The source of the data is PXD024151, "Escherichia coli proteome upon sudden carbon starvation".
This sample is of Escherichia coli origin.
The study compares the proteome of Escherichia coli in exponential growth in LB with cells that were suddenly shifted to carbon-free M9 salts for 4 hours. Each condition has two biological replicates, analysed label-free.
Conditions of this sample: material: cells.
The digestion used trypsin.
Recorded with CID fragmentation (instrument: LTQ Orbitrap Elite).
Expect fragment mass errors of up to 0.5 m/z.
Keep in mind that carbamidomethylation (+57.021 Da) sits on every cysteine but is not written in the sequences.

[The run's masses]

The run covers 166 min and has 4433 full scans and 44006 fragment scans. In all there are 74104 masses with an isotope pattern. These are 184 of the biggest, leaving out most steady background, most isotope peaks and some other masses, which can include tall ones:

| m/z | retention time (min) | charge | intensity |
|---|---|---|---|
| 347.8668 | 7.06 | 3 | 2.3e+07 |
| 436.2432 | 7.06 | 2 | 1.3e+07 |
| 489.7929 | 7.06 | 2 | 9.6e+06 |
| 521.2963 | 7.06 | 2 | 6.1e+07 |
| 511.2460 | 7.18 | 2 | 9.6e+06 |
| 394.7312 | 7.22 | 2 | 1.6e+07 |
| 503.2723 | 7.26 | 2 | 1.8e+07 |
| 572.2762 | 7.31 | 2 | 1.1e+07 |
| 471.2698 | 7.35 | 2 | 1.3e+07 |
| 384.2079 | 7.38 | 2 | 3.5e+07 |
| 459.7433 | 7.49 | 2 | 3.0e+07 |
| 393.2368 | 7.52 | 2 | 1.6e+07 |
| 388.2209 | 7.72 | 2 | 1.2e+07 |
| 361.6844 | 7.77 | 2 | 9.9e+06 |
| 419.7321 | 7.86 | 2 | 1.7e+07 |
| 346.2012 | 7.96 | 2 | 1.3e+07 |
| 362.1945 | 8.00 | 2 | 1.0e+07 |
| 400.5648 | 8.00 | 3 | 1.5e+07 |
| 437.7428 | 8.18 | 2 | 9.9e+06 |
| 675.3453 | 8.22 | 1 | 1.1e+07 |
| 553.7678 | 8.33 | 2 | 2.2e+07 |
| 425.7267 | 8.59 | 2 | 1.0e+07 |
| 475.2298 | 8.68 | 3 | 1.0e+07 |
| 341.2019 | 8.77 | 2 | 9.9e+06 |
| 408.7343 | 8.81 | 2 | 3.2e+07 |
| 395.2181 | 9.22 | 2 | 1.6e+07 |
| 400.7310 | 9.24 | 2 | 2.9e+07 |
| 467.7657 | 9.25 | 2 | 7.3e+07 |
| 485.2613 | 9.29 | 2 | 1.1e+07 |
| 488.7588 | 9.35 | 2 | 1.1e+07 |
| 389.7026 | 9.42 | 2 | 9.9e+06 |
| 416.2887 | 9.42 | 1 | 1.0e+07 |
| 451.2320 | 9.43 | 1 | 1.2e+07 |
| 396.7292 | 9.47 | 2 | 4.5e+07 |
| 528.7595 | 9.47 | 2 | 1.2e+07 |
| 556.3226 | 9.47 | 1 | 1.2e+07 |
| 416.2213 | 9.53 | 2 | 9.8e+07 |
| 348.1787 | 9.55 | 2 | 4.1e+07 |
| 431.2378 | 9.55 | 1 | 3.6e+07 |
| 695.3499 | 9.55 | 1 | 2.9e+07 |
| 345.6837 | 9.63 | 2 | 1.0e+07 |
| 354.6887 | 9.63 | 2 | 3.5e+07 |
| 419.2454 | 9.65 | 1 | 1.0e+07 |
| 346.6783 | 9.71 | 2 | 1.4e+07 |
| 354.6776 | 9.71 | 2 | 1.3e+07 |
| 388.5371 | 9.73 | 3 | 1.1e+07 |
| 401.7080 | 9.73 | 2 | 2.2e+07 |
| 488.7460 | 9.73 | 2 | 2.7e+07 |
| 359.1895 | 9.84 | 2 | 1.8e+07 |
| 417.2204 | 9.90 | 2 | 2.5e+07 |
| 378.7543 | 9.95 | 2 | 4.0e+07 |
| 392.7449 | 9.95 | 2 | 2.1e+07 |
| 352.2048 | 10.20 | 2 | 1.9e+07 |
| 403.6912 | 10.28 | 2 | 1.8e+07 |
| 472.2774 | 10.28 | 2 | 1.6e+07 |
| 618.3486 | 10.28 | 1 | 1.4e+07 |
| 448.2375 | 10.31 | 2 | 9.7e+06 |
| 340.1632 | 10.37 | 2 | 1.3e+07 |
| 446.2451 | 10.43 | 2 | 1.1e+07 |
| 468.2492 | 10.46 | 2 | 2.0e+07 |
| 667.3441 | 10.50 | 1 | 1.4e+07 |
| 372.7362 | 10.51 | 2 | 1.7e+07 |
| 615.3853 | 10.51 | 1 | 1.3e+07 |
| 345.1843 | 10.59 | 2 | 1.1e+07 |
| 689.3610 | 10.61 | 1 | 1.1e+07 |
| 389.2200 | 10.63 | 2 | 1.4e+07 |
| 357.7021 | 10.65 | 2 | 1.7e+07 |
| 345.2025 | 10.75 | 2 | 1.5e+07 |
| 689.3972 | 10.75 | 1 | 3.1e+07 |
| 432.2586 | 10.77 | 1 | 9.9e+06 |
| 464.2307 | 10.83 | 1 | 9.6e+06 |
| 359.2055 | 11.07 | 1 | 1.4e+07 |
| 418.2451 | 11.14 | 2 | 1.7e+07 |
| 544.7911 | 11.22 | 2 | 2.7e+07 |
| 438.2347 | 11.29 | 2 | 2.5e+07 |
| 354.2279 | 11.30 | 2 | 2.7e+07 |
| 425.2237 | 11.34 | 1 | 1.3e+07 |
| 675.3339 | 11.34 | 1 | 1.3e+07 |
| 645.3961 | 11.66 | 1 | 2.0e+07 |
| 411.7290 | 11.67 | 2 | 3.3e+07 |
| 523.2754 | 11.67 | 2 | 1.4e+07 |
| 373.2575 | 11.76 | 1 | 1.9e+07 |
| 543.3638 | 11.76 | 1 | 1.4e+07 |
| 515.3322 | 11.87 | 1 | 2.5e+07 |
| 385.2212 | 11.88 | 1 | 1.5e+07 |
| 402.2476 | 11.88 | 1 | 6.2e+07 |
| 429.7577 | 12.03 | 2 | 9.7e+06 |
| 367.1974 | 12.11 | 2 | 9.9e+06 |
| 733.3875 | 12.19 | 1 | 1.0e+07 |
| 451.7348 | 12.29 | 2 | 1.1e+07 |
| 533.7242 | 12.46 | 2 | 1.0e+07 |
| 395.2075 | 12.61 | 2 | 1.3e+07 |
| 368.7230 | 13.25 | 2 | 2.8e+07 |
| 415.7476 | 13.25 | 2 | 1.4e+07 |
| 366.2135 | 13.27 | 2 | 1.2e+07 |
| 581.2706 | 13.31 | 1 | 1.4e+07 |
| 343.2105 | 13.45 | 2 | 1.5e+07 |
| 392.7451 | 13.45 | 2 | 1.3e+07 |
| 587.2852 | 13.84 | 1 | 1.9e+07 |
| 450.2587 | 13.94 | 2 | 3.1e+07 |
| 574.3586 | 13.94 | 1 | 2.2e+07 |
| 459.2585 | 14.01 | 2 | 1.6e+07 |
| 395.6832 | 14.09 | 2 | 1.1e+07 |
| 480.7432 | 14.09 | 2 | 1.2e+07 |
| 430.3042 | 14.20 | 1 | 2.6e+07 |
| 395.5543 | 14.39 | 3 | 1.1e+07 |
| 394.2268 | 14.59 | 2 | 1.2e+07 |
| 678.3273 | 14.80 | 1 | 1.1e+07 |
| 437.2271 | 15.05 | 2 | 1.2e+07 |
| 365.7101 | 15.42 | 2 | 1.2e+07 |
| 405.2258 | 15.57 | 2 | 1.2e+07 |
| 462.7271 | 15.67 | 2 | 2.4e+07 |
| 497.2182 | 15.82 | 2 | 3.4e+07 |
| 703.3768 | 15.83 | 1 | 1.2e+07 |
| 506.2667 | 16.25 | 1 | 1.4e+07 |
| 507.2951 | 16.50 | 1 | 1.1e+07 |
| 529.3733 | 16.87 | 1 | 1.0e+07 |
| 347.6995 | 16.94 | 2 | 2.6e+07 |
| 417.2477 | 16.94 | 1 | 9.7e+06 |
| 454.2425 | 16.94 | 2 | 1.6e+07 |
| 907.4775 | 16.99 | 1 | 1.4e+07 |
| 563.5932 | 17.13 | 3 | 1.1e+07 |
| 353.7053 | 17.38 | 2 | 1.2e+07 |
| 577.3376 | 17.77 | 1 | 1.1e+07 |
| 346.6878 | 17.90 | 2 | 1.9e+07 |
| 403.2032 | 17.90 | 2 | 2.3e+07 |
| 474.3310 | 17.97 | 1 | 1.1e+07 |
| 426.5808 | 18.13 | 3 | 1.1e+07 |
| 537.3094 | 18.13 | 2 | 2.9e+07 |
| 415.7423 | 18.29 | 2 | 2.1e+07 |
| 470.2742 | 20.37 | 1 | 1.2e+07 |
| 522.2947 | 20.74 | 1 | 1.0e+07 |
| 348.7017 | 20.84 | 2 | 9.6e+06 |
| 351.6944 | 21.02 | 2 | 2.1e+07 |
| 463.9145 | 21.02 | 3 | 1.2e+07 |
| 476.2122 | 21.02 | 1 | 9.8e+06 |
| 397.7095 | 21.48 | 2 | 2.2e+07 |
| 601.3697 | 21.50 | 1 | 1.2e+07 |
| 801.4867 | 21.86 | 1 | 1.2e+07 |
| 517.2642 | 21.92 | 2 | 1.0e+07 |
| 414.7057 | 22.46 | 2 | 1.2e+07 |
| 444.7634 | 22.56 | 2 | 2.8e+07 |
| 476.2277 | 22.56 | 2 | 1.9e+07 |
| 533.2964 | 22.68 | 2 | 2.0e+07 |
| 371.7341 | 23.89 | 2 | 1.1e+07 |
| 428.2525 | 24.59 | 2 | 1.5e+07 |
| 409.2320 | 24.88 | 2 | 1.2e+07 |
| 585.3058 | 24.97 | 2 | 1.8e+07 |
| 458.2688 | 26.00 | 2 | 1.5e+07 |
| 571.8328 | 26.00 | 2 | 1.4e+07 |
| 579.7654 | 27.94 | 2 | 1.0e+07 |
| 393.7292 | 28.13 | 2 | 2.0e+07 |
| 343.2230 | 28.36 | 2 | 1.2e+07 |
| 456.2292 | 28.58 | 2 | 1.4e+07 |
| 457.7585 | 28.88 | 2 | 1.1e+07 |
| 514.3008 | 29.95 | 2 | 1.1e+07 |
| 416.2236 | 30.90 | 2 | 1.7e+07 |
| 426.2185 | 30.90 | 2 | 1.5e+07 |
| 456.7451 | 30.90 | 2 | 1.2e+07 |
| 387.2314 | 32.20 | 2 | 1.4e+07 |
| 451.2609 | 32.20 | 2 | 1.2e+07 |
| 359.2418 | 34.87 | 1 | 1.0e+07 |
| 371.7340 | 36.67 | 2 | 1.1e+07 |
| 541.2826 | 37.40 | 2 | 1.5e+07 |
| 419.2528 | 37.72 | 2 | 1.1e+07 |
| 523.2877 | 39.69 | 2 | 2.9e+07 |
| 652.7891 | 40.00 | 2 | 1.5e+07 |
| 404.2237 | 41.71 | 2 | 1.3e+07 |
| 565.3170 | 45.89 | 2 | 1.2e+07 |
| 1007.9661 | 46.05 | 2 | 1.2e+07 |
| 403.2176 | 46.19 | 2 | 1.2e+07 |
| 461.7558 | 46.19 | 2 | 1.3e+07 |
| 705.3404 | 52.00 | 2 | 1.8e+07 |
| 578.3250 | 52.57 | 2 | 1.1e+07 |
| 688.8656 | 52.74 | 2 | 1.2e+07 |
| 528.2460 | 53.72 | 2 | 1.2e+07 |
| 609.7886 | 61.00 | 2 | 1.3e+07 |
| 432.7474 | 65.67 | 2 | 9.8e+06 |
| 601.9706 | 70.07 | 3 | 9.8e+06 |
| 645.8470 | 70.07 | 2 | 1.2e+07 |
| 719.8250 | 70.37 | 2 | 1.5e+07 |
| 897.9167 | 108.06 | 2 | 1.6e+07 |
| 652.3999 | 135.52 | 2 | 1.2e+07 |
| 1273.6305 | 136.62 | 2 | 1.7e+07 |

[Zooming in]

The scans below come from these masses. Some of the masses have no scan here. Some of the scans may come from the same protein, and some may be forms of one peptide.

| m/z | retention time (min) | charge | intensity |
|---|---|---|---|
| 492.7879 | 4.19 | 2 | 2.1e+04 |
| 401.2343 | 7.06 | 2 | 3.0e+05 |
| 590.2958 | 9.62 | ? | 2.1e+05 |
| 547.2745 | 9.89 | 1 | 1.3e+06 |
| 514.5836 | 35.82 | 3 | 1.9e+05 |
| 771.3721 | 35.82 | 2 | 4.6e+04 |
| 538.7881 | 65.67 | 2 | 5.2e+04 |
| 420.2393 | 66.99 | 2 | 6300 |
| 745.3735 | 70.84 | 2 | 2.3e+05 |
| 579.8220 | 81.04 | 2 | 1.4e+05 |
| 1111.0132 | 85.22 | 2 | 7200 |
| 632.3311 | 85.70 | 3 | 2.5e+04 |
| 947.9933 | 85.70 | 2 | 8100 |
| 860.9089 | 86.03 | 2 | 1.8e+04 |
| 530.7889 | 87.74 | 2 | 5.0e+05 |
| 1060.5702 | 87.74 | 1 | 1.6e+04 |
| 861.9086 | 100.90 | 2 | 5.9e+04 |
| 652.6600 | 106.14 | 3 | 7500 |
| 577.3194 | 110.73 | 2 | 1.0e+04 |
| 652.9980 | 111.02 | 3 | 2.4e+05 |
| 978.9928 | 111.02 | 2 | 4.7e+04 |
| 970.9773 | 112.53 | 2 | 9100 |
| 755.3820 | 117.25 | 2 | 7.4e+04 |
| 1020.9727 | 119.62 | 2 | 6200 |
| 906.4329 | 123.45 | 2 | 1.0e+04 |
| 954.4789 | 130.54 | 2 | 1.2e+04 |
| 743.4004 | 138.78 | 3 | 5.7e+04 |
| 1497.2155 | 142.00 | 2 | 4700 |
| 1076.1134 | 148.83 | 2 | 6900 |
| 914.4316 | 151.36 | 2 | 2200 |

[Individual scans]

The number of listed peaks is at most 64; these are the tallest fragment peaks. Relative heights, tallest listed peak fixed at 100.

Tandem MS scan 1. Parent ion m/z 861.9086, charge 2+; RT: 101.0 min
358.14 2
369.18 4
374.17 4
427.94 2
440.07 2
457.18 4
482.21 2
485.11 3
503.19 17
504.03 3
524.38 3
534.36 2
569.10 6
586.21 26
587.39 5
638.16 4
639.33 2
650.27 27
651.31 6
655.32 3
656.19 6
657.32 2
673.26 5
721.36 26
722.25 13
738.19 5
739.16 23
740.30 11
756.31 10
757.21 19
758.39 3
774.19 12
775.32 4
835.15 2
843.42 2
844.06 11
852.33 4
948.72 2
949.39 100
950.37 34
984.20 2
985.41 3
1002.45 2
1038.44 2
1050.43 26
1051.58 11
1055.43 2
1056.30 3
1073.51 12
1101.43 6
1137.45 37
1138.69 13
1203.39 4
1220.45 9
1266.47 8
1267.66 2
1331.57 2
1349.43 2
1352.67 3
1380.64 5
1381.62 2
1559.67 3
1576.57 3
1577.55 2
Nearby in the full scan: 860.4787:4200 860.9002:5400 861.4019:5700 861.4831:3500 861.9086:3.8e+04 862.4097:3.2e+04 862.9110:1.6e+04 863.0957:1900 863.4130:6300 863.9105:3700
Candidates:
1. DLNNESTPMAFENIK (99%)
From: Uncharacterized lipoprotein YdcL (ydcL, P64452)
Peak identities: 949.39 y8 | 1137.45 y10 | 950.37 y8 13C | 650.27 y5 | 586.21 b5 | 721.36 y6 | 1050.43 y9 | 757.21 b7-NH3 | 503.19 y4 | 722.25 y6 13C | 774.19 b7 | 1073.51 b10 | 1051.58 y9 13C | 756.31 b7-H2O | 1220.45 b11 | 1266.47 y11 | 569.10 b5-NH3 | 656.19 b6-NH3 | 651.31 y5 13C | 1380.64 y12 | 673.26 b6 | 587.39 b5 13C | 1203.39 b11-NH3 | 457.18 b4 | 775.32 b7 13C | 374.17 y3 | 852.33 y7 | 504.03 y4 13C | 485.11 y4-H2O | 1576.57 b14 | 1056.30 b10-NH3 | 985.41 b9-NH3 | 758.39 b7-NH3 13C | 1559.67 b14-NH3 | 655.32 b6-H2O | 1381.62 y12 13C | 1002.45 b9 | 1331.57 b12-H2O | 1055.43 b10-H2O | 657.32 b6-NH3 13C | 1349.43 b12 | 1577.55 b14 13C | 1267.66 y11 13C | 440.07 b4-NH3

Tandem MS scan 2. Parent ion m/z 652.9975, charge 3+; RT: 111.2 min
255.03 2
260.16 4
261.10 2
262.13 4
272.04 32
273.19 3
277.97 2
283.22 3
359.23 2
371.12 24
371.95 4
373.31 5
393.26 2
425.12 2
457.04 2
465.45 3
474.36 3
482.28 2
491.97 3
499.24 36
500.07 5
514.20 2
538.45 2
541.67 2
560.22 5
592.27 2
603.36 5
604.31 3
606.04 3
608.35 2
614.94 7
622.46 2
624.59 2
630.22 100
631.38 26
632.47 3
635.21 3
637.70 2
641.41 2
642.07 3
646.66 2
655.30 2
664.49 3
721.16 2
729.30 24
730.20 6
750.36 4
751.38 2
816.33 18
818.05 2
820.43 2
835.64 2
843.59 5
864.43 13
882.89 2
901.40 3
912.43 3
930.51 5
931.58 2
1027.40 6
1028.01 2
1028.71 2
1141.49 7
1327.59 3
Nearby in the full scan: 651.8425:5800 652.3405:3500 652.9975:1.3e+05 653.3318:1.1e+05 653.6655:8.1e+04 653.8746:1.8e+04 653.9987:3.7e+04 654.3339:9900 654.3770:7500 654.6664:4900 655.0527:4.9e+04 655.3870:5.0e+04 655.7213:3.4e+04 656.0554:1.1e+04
Candidates:
1. KLMTEFNYNSVMQVPR (99%)
From: Large ribosomal subunit protein uL5 (rplE, P62401)
Peak identities: 630.22 y5 | 499.24 y4 | 272.04 y2 | 631.38 y5 13C | 729.30 y6 | 371.12 y3 | 816.33 y7 | 864.43 b7 | 1141.49 b9 | 614.94 b10²⁺ | 1027.40 b8 | 730.20 y6 13C | 373.31 b3 | 500.07 y4 13C | 930.51 y8 | 843.59 b14²⁺ | 603.36 b5 | 750.36 b6 | 371.95 y3 13C | 1327.59 b11 | 912.43 y8-H2O | 664.49 b11²⁺ | 474.36 b4 | 751.38 b6 13C | 482.28 y4-NH3 | 514.20 b8²⁺ | 931.58 y8 13C

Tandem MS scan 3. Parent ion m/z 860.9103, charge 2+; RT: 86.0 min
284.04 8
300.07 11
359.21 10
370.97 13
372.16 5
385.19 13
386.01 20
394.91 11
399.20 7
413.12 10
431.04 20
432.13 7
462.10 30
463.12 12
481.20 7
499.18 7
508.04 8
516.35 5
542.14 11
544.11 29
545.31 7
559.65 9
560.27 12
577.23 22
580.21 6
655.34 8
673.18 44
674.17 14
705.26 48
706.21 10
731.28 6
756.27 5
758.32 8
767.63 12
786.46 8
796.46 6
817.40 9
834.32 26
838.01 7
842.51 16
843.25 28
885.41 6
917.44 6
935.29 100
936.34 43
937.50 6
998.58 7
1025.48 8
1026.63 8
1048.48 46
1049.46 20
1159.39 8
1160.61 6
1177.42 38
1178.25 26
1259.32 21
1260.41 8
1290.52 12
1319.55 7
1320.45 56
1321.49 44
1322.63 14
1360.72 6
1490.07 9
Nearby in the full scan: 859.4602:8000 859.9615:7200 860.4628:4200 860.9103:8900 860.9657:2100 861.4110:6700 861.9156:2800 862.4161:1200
Candidates:
1. N(-nh3)GEFIEITEKDTEGR (70%)
From: Alkyl hydroperoxide reductase C (ahpC, P0AE10), if the peptide is right
Peak identities: 935.29 y8 | 705.26 y6 | 1048.48 y9 | 673.18 b6 | 936.34 y8 13C | 1177.42 y10 | 462.10 y4 | 544.11 b5 | 1178.25 y10 13C | 834.32 y7 | 577.23 y5 | 1259.32 b11 | 1049.46 y9 13C | 431.04 b4 | 674.17 b6 13C | 1290.52 y11 | 463.12 y4 13C | 706.21 y6 13C | 413.12 b4-H2O | 1159.39 y10-H2O | 1260.41 b11 13C | 758.32 a7 | 284.04 b3 | 432.13 b4 13C | 580.21 y10-H2O²⁺ | 917.44 y8-H2O

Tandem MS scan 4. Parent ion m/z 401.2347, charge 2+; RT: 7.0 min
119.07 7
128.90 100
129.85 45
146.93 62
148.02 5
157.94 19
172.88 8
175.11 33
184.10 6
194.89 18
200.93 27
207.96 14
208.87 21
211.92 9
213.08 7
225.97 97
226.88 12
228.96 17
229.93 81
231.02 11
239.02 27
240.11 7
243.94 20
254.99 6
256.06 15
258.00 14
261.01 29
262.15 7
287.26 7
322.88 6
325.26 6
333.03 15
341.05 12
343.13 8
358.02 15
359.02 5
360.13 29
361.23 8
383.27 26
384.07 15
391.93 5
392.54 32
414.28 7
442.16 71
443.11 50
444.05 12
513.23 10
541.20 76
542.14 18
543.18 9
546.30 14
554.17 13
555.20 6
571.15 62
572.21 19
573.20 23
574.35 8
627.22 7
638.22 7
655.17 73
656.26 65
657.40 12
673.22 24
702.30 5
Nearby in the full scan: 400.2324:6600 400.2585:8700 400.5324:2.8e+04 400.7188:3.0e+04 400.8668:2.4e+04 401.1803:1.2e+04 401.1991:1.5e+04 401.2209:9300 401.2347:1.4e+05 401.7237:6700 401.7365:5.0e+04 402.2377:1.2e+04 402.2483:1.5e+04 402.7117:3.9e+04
Candidates:
1. VRGEVNK (95%)
From: Isoleucine--tRNA ligase (ileS, P00956)
Peak identities: 128.90 y1-H2O | 541.20 b5 | 655.17 b6 | 442.16 b4 | 146.93 y1 | 360.13 y3 | 261.01 y2 | 239.02 b2-NH3 | 542.14 b5 13C | 256.06 b2 | 546.30 y5 | 513.23 a5 | 361.23 y3 13C | 343.13 y3-NH3 | 638.22 b6-NH3 | 627.22 a6 | 702.30 y6

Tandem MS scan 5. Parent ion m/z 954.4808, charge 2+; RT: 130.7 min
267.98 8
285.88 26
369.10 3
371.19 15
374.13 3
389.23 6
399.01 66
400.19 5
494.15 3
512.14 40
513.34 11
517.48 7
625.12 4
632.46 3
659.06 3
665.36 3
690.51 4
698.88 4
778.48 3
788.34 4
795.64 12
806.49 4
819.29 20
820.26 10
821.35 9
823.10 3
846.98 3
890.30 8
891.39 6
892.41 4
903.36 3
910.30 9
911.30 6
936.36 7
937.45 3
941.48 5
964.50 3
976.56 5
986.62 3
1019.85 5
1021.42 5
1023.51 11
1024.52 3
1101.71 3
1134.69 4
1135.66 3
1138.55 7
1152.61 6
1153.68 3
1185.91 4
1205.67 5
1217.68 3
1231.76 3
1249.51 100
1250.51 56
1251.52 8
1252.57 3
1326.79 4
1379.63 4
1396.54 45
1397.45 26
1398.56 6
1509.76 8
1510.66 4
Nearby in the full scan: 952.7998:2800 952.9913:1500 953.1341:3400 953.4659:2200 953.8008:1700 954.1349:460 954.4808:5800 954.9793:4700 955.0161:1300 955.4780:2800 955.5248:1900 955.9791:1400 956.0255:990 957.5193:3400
Candidates:
1. (fo)-EQIIFPEIDYDKVDR (90%)
From: Large ribosomal subunit protein uL5 (rplE, P62401)
Peak identities: 1249.51 y10 | 399.01 b3 | 1250.51 y10 13C | 1396.54 y11 | 512.14 b4 | 1397.45 y11 13C | 285.88 b2 | 371.19 a3 or y3-H2O | 795.64 y6 | 513.34 b4 13C | 1023.51 y8 | 910.30 y7 | 267.98 b2-H2O | 1509.76 y12 | 911.30 y7 13C | 1152.61 y9 | 389.23 y3 | 400.19 b3 13C | 1379.63 y11-NH3 | 698.88 y11²⁺ | 1510.66 y12 13C | 659.06 b5 | 1024.52 y8 13C | 1153.68 y9 13C | 494.15 b4-H2O

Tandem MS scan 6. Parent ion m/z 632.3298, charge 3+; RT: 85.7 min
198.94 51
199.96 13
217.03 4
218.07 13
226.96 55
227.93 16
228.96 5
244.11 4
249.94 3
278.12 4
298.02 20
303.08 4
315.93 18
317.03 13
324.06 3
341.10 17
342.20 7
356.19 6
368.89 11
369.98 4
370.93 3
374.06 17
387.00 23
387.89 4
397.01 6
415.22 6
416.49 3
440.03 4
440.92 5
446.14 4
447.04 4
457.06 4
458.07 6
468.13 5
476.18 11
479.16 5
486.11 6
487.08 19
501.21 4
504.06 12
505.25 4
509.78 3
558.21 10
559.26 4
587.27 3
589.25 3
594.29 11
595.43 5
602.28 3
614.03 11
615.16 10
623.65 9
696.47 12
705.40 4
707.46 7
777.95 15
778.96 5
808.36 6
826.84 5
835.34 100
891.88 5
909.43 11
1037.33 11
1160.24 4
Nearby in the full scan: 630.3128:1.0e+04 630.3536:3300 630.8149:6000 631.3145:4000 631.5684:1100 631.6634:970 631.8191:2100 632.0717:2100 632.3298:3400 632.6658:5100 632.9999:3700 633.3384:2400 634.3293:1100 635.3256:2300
Candidates:
1. ILNYTNTEMKEAIAQR (99%)
From: Uncharacterized lipoprotein YdcL (ydcL, P64452)
Peak identities: 835.34 y14²⁺ | 226.96 b2 | 198.94 a2 | 487.08 y4 or b4-NH3 | 341.10 b3 | 374.06 y3 | 777.95 y13²⁺ | 504.06 b4 | 696.47 y12²⁺ | 476.18 a4 | 558.21 y5 | 486.11 b4-H2O | 559.26 y5 13C | 303.08 y2 | 505.25 b4 13C | 244.11 y4²⁺ | 324.06 b3-NH3

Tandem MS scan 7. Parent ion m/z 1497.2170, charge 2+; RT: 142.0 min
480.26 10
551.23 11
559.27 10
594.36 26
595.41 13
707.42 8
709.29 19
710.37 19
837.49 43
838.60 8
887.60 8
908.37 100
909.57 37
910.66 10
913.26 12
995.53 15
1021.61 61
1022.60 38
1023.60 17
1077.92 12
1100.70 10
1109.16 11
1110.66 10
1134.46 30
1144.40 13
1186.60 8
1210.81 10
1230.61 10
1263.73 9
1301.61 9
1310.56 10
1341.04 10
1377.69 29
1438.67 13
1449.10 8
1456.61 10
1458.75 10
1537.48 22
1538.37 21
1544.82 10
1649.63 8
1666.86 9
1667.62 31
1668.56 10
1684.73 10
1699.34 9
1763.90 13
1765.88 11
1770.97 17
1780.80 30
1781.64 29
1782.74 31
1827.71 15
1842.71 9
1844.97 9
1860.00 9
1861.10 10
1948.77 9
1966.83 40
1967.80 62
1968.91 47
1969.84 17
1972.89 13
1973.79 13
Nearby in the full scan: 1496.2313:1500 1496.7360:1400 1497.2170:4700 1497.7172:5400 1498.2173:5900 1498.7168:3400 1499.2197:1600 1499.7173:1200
Candidates:
1. LLSPSTADEIWNECNELLAQDNFSAR (99%)
From: Uronate isomerase (uxaC, P0A8G3)
Peak identities: 908.37 y8 | 1021.61 y9 | 837.49 y7 | 1966.83 y16 | 1022.60 y9 13C | 909.57 y8 13C | 1780.80 y15 | 1134.46 y10 | 1781.64 y15 13C | 1377.69 y12 | 594.36 y5 | 1537.48 y13 | 1538.37 y13 13C | 709.29 y6 | 595.41 y5 13C | 1438.67 b13-H2O | 1972.89 b17 | 1973.79 b17 13C | 1456.61 b13 | 480.26 y4 or b5-H2O | 1310.56 b12-NH3 | 1666.86 y14 | 1263.73 y11 | 1948.77 y16-H2O | 1842.71 b16-NH3 | 1649.63 y14-NH3 | 838.60 y7 13C

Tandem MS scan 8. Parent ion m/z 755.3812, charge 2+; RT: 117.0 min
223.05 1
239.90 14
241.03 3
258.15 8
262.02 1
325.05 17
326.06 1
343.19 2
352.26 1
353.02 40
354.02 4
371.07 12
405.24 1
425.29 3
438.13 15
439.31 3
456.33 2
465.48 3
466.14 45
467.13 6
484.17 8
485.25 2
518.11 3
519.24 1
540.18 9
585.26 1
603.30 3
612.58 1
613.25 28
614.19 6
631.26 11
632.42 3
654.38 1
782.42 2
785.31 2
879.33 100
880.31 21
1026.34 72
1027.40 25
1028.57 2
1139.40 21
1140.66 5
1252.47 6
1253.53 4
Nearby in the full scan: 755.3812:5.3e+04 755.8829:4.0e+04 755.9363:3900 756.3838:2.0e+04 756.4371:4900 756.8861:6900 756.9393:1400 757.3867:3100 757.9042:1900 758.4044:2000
Candidates:
1. EQIIFPEIDYDK (99%)
From: Large ribosomal subunit protein uL5 (rplE, P62401)
Peak identities: 879.33 y7 | 1026.34 y8 | 466.14 b4-H2O | 353.02 b3-H2O | 613.25 b5-H2O | 1027.40 y8 13C | 880.31 y7 13C | 1139.40 y9 | 239.90 b2-H2O | 371.07 b3 | 631.26 b5 | 540.18 y4 | 484.17 b4 | 258.15 b2 | 1252.47 y10 | 1253.53 y10 13C | 425.29 y3 | 603.30 a5 | 632.42 b5 13C | 343.19 a3 | 485.25 b4 13C | 262.02 y2

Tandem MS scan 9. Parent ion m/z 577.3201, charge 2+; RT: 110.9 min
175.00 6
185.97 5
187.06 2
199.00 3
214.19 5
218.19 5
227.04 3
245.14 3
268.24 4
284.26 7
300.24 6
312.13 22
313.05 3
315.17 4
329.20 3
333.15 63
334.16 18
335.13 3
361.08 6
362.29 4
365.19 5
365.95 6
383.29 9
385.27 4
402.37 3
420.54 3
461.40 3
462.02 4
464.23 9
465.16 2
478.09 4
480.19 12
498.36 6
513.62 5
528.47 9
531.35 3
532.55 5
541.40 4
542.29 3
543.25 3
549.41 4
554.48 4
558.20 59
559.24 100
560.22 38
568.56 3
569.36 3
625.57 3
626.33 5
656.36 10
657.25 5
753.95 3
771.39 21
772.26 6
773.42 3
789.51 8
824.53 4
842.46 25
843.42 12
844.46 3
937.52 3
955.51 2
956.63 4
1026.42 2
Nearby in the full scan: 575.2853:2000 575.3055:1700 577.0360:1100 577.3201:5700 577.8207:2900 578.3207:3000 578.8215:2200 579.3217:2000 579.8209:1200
Candidates:
1. (fo)-VALADKYFAK (85%)
From: Small ribosomal subunit protein uS14 (rpsN, P0AG61)
Peak identities: 842.46 y7 | 312.13 b3 | 771.39 y6 | 480.19 b5-H2O | 843.42 y7 13C | 656.36 y5 | 528.47 y4 | 383.29 b4 | 789.51 b7 | 284.26 a3 | 498.36 b5 | 772.26 y6 13C | 218.19 y2 | 657.25 y5 13C | 626.33 b6 | 824.53 y7-H2O | 199.00 b2 | 937.52 y8-H2O | 955.51 y8

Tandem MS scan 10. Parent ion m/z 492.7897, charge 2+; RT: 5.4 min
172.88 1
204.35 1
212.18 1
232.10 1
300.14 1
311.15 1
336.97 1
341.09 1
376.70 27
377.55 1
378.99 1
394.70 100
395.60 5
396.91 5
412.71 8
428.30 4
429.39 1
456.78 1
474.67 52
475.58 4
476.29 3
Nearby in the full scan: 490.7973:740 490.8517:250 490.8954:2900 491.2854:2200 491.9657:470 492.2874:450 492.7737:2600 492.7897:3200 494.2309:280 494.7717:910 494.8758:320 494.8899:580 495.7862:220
Candidates: no peptide assigned

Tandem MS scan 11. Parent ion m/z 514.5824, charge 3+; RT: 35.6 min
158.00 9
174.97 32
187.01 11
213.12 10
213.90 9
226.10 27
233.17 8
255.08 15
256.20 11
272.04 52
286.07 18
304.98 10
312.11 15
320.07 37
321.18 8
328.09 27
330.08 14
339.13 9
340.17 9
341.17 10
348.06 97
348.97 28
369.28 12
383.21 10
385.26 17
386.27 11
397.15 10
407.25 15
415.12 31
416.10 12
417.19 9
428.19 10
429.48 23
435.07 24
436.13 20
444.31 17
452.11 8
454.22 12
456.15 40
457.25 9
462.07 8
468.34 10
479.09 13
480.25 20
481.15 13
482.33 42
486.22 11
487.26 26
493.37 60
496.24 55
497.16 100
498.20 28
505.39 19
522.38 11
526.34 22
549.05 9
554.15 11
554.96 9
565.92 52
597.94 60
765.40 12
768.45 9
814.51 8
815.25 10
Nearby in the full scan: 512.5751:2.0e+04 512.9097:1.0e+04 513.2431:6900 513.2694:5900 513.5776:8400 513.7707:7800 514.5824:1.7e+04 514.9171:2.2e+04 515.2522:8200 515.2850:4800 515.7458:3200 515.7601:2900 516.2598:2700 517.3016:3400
Candidates:
1. (pyro)-QVHSNSFM(ox)RPSPR (99%)
From: Cell shape-determining protein MreB (mreB, P0A9X4)
Peak identities: 497.16 y8²⁺ | 348.06 b3 | 597.94 y10²⁺ | 272.04 y2 | 456.15 y4 | 320.07 a3 | 174.97 y1 | 435.07 b4 | 255.08 y2-NH3 | 330.08 b3-H2O | 554.15 y9²⁺ | 457.25 y4 13C | 158.00 y1-NH3 | 549.05 b5

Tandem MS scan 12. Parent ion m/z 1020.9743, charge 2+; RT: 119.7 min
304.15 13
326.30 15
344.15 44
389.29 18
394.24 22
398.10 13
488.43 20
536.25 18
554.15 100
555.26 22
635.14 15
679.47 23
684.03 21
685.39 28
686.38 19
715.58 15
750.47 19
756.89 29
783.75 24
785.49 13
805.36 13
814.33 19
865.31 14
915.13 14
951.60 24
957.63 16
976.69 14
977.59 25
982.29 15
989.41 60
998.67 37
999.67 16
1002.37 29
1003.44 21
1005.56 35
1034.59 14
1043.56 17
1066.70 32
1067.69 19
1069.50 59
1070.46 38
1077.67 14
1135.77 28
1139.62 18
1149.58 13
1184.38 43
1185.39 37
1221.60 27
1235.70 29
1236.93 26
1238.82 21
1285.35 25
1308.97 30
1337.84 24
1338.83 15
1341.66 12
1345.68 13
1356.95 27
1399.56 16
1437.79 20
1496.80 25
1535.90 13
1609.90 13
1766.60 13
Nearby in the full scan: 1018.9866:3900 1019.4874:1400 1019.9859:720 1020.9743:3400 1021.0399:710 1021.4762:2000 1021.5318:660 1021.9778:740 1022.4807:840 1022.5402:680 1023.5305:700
Candidates:
1. (pyro)-QVIDDMATDATM(ox)FDVNKK (99%)
From: Uncharacterized lipoprotein YdcL (ydcL, P64452)
Peak identities: 554.15 b5 | 1069.50 y9 | 1184.38 y10 | 1070.46 y9 13C | 998.67 y8 | 1185.39 y10 13C | 685.39 b6 | 1285.35 y11 | 555.26 b5 13C | 488.43 y4 | 750.47 y6 | 536.25 b5-H2O | 389.29 y3 | 1043.56 b10 | 999.67 y8 13C | 1766.60 b16

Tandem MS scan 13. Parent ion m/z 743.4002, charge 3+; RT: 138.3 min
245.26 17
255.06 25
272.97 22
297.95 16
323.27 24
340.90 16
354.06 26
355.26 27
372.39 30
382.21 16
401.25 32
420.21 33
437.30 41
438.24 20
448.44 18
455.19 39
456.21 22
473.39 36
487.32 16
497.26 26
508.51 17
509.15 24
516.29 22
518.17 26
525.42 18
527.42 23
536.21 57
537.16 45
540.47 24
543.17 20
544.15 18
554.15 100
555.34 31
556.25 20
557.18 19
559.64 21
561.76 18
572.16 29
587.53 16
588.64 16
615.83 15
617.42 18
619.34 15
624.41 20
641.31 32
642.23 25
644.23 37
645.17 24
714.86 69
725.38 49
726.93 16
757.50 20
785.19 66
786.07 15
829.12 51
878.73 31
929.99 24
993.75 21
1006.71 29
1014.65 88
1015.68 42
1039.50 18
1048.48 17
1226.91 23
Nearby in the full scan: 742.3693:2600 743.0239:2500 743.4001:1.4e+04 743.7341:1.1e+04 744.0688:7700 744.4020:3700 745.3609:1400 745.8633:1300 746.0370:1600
Candidates:
1. SIGNTVSPQDVMNKLGADILR (99%)
From: Isoleucine--tRNA ligase (ileS, P00956)
Peak identities: 1014.65 y19²⁺ | 785.19 y14²⁺ | 829.12 y15²⁺ | 455.19 b5-H2O | 644.23 y6 | 473.39 b5 | 641.31 b7-H2O | 401.25 y3 | 878.73 y16²⁺ | 572.16 b6 | 354.06 b4-H2O | 516.29 y4 | 757.50 y7 | 587.53 y5

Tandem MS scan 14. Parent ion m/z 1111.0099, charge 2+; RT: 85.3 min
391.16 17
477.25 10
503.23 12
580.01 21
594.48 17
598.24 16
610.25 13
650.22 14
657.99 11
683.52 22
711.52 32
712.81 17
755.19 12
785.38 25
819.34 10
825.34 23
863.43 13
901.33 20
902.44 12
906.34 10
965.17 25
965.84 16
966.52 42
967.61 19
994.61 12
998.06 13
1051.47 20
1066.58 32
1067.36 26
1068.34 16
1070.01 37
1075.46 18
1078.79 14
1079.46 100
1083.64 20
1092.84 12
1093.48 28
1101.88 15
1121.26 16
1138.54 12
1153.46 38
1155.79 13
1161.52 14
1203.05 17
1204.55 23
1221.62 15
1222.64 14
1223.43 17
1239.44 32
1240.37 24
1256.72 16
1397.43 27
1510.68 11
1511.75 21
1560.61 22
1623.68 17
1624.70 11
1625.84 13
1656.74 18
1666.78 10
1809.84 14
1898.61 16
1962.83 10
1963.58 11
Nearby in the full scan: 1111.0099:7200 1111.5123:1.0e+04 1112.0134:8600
Candidates:
1. (pyro)-QGEGKDLNNESTPM(ox)AFENIK (90%)
From: Uncharacterized lipoprotein YdcL (ydcL, P64452)
Peak identities: 1153.46 y10 | 1066.58 y9 | 1239.44 b12-NH3 | 711.52 b7 | 1240.37 b12-NH3 13C | 825.34 b8 | 580.01 b6-H2O | 1051.47 b10-NH3 | 1623.68 y14 | 598.24 b6 | 1101.88 precursor-H2O²⁺ | 650.22 y5 | 1138.54 b11-NH3 | 503.23 y4 | 1510.68 y13 | 1624.70 y14 13C

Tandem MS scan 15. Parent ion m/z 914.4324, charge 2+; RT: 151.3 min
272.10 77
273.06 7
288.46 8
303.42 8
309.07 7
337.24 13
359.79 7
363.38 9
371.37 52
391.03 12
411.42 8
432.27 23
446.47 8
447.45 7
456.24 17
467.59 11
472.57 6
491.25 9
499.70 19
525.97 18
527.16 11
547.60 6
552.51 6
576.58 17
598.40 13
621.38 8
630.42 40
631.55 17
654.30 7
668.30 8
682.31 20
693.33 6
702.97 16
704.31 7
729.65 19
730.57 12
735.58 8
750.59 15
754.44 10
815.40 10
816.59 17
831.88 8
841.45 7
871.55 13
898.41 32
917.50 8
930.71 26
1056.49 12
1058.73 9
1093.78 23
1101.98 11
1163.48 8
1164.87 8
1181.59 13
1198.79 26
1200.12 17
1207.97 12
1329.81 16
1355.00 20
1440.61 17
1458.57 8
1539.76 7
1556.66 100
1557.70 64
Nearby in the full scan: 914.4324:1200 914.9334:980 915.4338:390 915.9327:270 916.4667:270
Candidates: no peptide assigned

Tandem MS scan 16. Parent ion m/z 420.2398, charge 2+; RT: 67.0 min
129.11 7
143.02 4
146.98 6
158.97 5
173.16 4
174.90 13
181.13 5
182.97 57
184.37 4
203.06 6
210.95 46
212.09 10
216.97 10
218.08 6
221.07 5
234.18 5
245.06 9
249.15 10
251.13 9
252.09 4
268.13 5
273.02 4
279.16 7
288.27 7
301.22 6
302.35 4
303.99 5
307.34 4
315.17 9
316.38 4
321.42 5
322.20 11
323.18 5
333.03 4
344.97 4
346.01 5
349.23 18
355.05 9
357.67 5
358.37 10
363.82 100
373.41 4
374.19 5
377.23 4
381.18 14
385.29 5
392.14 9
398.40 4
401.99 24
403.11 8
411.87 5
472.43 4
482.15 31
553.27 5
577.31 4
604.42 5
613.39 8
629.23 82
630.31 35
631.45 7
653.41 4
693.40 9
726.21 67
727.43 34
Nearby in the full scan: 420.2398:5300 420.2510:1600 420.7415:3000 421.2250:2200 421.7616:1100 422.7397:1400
Candidates:
1. LPFTYAK (99%)
From: PFL-like enzyme TdcE (tdcE, P42632)
Peak identities: 363.82 y6²⁺ | 629.23 y5 | 726.21 y6 | 182.97 a2 | 210.95 b2 | 630.31 y5 13C | 482.15 y4 | 381.18 y3 | 358.37 b3 | 315.17 y5²⁺ | 693.40 b6 | 129.11 y1-H2O | 146.98 y1

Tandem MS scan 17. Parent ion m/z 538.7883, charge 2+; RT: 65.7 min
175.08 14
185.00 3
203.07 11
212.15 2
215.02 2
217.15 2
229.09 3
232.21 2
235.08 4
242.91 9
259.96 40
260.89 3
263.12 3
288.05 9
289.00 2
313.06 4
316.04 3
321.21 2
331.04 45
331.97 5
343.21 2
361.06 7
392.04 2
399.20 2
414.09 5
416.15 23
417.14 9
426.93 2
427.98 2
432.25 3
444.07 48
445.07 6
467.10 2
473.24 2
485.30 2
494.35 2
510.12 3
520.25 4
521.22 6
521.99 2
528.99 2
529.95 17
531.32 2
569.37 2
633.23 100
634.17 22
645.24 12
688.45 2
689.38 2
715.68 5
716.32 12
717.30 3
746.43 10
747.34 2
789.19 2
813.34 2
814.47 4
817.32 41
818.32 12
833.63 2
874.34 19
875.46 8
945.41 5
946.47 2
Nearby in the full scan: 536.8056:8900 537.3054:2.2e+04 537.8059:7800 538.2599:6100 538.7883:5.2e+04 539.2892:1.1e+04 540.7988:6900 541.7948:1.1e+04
Candidates:
1. MQAIPM(ox)TLR (99%)
From: Transcription elongation factor GreA (greA, P0A6W7)
Peak identities: 633.23 y5 | 444.07 b4 | 331.04 b3 | 817.32 y7 | 259.96 b2 | 416.15 a4 | 634.17 y5 13C | 874.34 a8 | 529.95 precursor-H2O²⁺ | 175.08 y1 | 818.32 y7 13C | 746.43 y6 | 242.91 b2-NH3 | 288.05 y2 | 445.07 b4 13C | 945.41 y8 | 313.06 b3-H2O | 473.24 y8²⁺ | 946.47 y8 13C | 747.34 y6 13C

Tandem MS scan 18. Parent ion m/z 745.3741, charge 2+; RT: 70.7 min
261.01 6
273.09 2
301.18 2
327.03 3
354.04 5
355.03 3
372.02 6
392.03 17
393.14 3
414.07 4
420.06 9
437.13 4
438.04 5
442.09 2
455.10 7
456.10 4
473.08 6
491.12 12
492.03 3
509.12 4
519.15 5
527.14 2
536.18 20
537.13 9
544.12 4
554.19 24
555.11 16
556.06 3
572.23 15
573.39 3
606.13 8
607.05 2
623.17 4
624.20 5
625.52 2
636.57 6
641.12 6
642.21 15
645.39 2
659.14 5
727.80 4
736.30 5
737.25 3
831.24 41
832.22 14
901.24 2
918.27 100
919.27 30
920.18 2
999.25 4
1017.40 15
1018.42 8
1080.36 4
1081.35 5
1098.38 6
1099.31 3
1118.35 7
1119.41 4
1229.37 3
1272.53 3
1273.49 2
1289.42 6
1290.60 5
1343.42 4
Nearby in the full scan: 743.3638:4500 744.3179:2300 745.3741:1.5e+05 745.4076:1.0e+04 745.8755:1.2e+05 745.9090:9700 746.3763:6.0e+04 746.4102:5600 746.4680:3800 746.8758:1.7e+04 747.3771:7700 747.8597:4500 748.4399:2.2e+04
Candidates:
1. SIGNTVSPQDVMNK (99%)
From: Isoleucine--tRNA ligase (ileS, P00956)
Peak identities: 918.27 y8 | 831.24 y7 | 919.27 y8 13C | 554.19 b6-H2O | 392.03 y3 | 1017.40 y9 | 572.23 b6 | 642.21 b7-NH3 | 832.22 y7 13C | 491.12 y4 | 1018.42 y9 13C | 606.13 y5 | 455.10 b5-H2O | 1118.35 y10 | 1098.38 b11 | 261.01 y2 | 1289.42 y12 | 372.02 b4 | 641.12 b7-H2O | 736.30 precursor-H2O²⁺ | 659.14 b7 | 1290.60 y12 13C | 1081.35 b11-NH3 | 354.04 b4-H2O | 1080.36 b11-H2O | 1119.41 y10 13C | 509.12 y9²⁺ | 1343.42 b13 | 544.12 a6 | 573.39 b6 13C | 393.14 y3 13C | 1272.53 y12-NH3 | 492.03 y4 13C | 1229.37 b12 | 1099.31 b11 13C | 901.24 y8-NH3 | 607.05 y5 13C | 1273.49 y12-NH3 13C

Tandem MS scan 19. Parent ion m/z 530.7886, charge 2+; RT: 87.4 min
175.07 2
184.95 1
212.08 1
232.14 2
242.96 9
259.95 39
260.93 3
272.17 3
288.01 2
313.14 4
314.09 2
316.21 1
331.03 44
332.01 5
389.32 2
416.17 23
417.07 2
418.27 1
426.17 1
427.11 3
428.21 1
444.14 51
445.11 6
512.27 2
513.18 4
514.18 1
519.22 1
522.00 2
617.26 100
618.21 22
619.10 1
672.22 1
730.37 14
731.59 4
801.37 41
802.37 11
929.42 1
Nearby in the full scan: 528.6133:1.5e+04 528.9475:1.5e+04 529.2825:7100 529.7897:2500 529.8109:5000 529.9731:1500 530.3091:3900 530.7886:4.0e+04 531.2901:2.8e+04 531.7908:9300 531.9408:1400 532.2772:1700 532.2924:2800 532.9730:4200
Against scan 17, this peptide measures about 16.00 Da lighter. Shared peaks include scan 17's b2, b3, b4 and y1. Moved by the same mass: scan 17's y5 to 617.26, y6 to 730.37, y7 to 801.37.
Candidates:
1. MQAIPMTLR (99%)
From: Transcription elongation factor GreA (greA, P0A6W7)
Peak identities: 617.26 y5 | 444.14 b4 | 331.03 b3 | 801.37 y7 | 259.95 b2 | 416.17 a4 | 618.21 y5 13C | 730.37 y6 | 802.37 y7 13C | 242.96 b2-NH3 | 445.11 b4 13C | 513.18 a5 | 313.14 b3-H2O | 427.11 b4-NH3 | 175.07 y1 | 428.21 b4-NH3 13C | 672.22 b6 | 426.17 b4-H2O

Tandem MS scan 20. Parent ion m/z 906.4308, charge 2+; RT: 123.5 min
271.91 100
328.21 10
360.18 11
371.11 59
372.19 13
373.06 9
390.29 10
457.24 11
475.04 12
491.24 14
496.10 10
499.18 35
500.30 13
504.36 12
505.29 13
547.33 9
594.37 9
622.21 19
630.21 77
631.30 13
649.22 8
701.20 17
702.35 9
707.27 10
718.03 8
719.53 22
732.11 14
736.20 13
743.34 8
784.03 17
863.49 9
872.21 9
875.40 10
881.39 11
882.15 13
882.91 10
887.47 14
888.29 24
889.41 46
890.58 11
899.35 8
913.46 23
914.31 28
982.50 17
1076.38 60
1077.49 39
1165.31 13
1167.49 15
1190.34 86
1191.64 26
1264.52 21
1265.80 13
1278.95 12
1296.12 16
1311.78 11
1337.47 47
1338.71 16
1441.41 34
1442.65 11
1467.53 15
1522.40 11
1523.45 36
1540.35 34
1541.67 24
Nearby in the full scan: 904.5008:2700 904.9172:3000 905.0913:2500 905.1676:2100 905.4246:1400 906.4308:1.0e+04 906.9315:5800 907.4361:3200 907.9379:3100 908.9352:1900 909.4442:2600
Relative to scan 2, this peptide measures about 145.12 Da lighter. Recurring here: that scan's y2, y3, y4 and y5.
Candidates:
1. LMTEFNYN(-nh3)SVMQVPR (70%)
From: Large ribosomal subunit protein uL5 (rplE, P62401), if the peptide is right
Peak identities: 271.91 y2 | 1190.34 y10 | 630.21 y5 | 1076.38 y9 | 371.11 y3 | 1337.47 y11 | 1077.49 y9 13C | 499.18 y4 | 1441.41 b12 | 913.46 y8 | 622.21 b5 | 372.19 y3 13C | 500.30 y4 13C | 1165.31 b10-NH3 | 631.30 y5 13C | 882.15 b7-NH3 | 736.20 b6 | 475.04 b4 | 457.24 y8²⁺ | 899.35 b7 | 718.03 b6-H2O

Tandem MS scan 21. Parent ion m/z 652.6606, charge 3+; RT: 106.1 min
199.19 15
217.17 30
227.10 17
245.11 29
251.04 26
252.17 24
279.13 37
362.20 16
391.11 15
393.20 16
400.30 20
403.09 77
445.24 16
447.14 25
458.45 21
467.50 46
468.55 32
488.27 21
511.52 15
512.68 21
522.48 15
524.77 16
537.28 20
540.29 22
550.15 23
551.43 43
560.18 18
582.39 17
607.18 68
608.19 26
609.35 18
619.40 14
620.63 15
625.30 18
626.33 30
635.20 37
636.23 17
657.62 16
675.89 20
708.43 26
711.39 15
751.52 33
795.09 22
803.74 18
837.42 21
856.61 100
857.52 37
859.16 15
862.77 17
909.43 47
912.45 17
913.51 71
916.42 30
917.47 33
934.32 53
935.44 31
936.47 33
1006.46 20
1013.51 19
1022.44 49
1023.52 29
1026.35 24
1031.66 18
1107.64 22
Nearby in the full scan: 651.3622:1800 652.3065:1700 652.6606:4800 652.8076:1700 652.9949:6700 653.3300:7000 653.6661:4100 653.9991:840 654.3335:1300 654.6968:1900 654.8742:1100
Candidates:
1. SDYKSTLNLPETGFPMR (99%)
From: Isoleucine--tRNA ligase (ileS, P00956)
Peak identities: 403.09 y3 | 607.18 y5 | 934.32 y8 | 1022.44 b9 | 909.43 b8 | 467.50 y8²⁺ | 551.43 b10-H2O²⁺ | 935.44 y8 13C | 1023.52 b9 13C | 608.19 y5 13C | 550.15 y4 | 837.42 y7 | 560.18 b10²⁺

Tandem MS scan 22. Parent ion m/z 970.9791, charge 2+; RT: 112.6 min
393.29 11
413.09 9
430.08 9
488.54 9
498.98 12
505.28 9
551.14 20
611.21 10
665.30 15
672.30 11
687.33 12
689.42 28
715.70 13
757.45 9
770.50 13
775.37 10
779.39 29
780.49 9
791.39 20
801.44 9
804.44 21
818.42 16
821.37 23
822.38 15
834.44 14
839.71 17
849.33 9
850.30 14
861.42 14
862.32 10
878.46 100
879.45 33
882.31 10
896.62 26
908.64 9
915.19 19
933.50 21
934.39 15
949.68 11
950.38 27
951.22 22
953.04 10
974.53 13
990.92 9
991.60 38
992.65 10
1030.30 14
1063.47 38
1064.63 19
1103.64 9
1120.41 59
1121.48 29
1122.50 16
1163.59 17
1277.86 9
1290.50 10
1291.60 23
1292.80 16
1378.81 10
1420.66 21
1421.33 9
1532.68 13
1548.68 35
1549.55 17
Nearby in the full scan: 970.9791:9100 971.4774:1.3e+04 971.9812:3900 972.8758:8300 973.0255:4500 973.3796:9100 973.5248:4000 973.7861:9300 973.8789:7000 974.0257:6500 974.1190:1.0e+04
Candidates:
1. (ac)-SSMTTTDNKAFLNELAR (85%)
2. SSMTTTDNK(ac)AFLNELAR (5%)
These differ only in where the modification sits.
From: Quinone-dependent D-lactate dehydrogenase (dld, P06149)
Peak identities for the leading candidate: 933.50 y8 | 934.39 y8 13C | 1290.50 y11

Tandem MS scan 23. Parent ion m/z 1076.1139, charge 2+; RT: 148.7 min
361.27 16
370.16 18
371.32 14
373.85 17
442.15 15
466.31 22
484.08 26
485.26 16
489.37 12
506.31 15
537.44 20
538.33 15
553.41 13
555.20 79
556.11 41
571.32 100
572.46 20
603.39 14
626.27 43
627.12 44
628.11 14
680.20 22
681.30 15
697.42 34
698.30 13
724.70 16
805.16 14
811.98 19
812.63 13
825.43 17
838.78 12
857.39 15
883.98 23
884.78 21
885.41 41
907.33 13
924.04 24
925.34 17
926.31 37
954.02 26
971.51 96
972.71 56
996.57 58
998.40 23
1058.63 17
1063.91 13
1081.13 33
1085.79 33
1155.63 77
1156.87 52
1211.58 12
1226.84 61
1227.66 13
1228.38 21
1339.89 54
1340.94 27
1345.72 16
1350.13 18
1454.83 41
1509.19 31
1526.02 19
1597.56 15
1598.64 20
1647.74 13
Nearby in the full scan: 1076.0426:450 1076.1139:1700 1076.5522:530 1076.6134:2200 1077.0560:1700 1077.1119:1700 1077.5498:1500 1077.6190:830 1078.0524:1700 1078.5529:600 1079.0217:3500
Candidates:
1. (fo)-LLDNAAADLAAISGQKPLITK (85%)
From: Large ribosomal subunit protein uL5 (rplE, P62401)
Peak identities: 571.32 y5 | 971.51 y9 | 555.20 b5 | 1155.63 y11 | 1226.84 y12 | 996.57 b10 or y20-H2O²⁺ | 1339.89 y13 | 626.27 b6 | 1454.83 y14 | 697.42 b7 | 1340.94 y13 13C | 484.08 b4 | 680.20 b7-NH3 | 466.31 b4-H2O | 572.46 y5 13C | 370.16 b3 | 925.34 b9 | 361.27 y3 | 553.41 y5-H2O | 698.30 b7 13C | 907.33 b9-H2O | 1227.66 y12 13C

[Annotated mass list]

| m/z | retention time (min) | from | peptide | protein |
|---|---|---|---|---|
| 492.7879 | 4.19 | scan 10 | unknown | - |
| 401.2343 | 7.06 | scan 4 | VRGEVNK | ileS |
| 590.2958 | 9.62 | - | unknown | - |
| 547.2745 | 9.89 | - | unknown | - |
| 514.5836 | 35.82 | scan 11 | (pyro)-QVHSNSFM(ox)RPSPR | mreB |
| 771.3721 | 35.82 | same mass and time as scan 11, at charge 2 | (pyro)-QVHSNSFM(ox)RPSPR | mreB |
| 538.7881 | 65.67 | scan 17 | MQAIPM(ox)TLR | greA |
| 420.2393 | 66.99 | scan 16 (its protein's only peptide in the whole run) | LPFTYAK | tdcE (rests on one peptide) |
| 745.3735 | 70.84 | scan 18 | SIGNTVSPQDVMNK | ileS |
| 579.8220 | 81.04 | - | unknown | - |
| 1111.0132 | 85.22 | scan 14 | (pyro)-QGEGKDLNNESTPM(ox)AFENIK | ydcL |
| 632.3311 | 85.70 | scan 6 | ILNYTNTEMKEAIAQR | ydcL |
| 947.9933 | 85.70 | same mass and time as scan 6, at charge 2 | ILNYTNTEMKEAIAQR | ydcL |
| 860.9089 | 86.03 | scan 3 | N(-nh3)GEFIEITEKDTEGR (uncertain) | ahpC, if the peptide is right |
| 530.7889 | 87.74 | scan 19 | MQAIPMTLR | greA |
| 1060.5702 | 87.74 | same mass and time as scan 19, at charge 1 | MQAIPMTLR | greA |
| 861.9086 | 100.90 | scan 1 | DLNNESTPMAFENIK | ydcL |
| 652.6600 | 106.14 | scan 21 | SDYKSTLNLPETGFPMR | ileS |
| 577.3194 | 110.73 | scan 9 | (fo)-VALADKYFAK | rpsN |
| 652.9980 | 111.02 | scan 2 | KLMTEFNYNSVMQVPR | rplE |
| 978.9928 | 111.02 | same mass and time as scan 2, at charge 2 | KLMTEFNYNSVMQVPR | rplE |
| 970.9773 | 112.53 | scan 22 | (ac)-SSMTTTDNKAFLNELAR (site uncertain) | dld |
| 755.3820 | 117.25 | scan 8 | EQIIFPEIDYDK | rplE |
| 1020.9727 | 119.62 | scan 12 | (pyro)-QVIDDMATDATM(ox)FDVNKK | ydcL |
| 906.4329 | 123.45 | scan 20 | LMTEFNYN(-nh3)SVMQVPR (uncertain) | rplE, if the peptide is right |
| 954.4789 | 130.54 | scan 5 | (fo)-EQIIFPEIDYDKVDR | rplE |
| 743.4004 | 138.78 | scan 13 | SIGNTVSPQDVMNKLGADILR | ileS |
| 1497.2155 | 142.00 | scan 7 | LLSPSTADEIWNECNELLAQDNFSAR | uxaC |
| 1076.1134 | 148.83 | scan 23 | (fo)-LLDNAAADLAAISGQKPLITK | rplE |
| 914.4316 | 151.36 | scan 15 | unknown | - |

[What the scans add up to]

- Scans 1, 6, 12 and 14: 4 peptides of Uncharacterized lipoprotein YdcL (ydcL, P64452). These scans cover residues 93-108 and 185-222 of its 222 residues.
- Scans 2, 5, 8 and 23: 4 peptides of Large ribosomal subunit protein uL5 (rplE, P62401). These scans cover residues 15-30, 49-69 and 134-148 of its 179 residues. Scan 20 may belong here too.
- Scans 4, 13, 18 and 21: 4 peptides of Isoleucine--tRNA ligase (ileS, P00956). These scans cover residues 2-18, 606-626 and 815-821 of its 938 residues.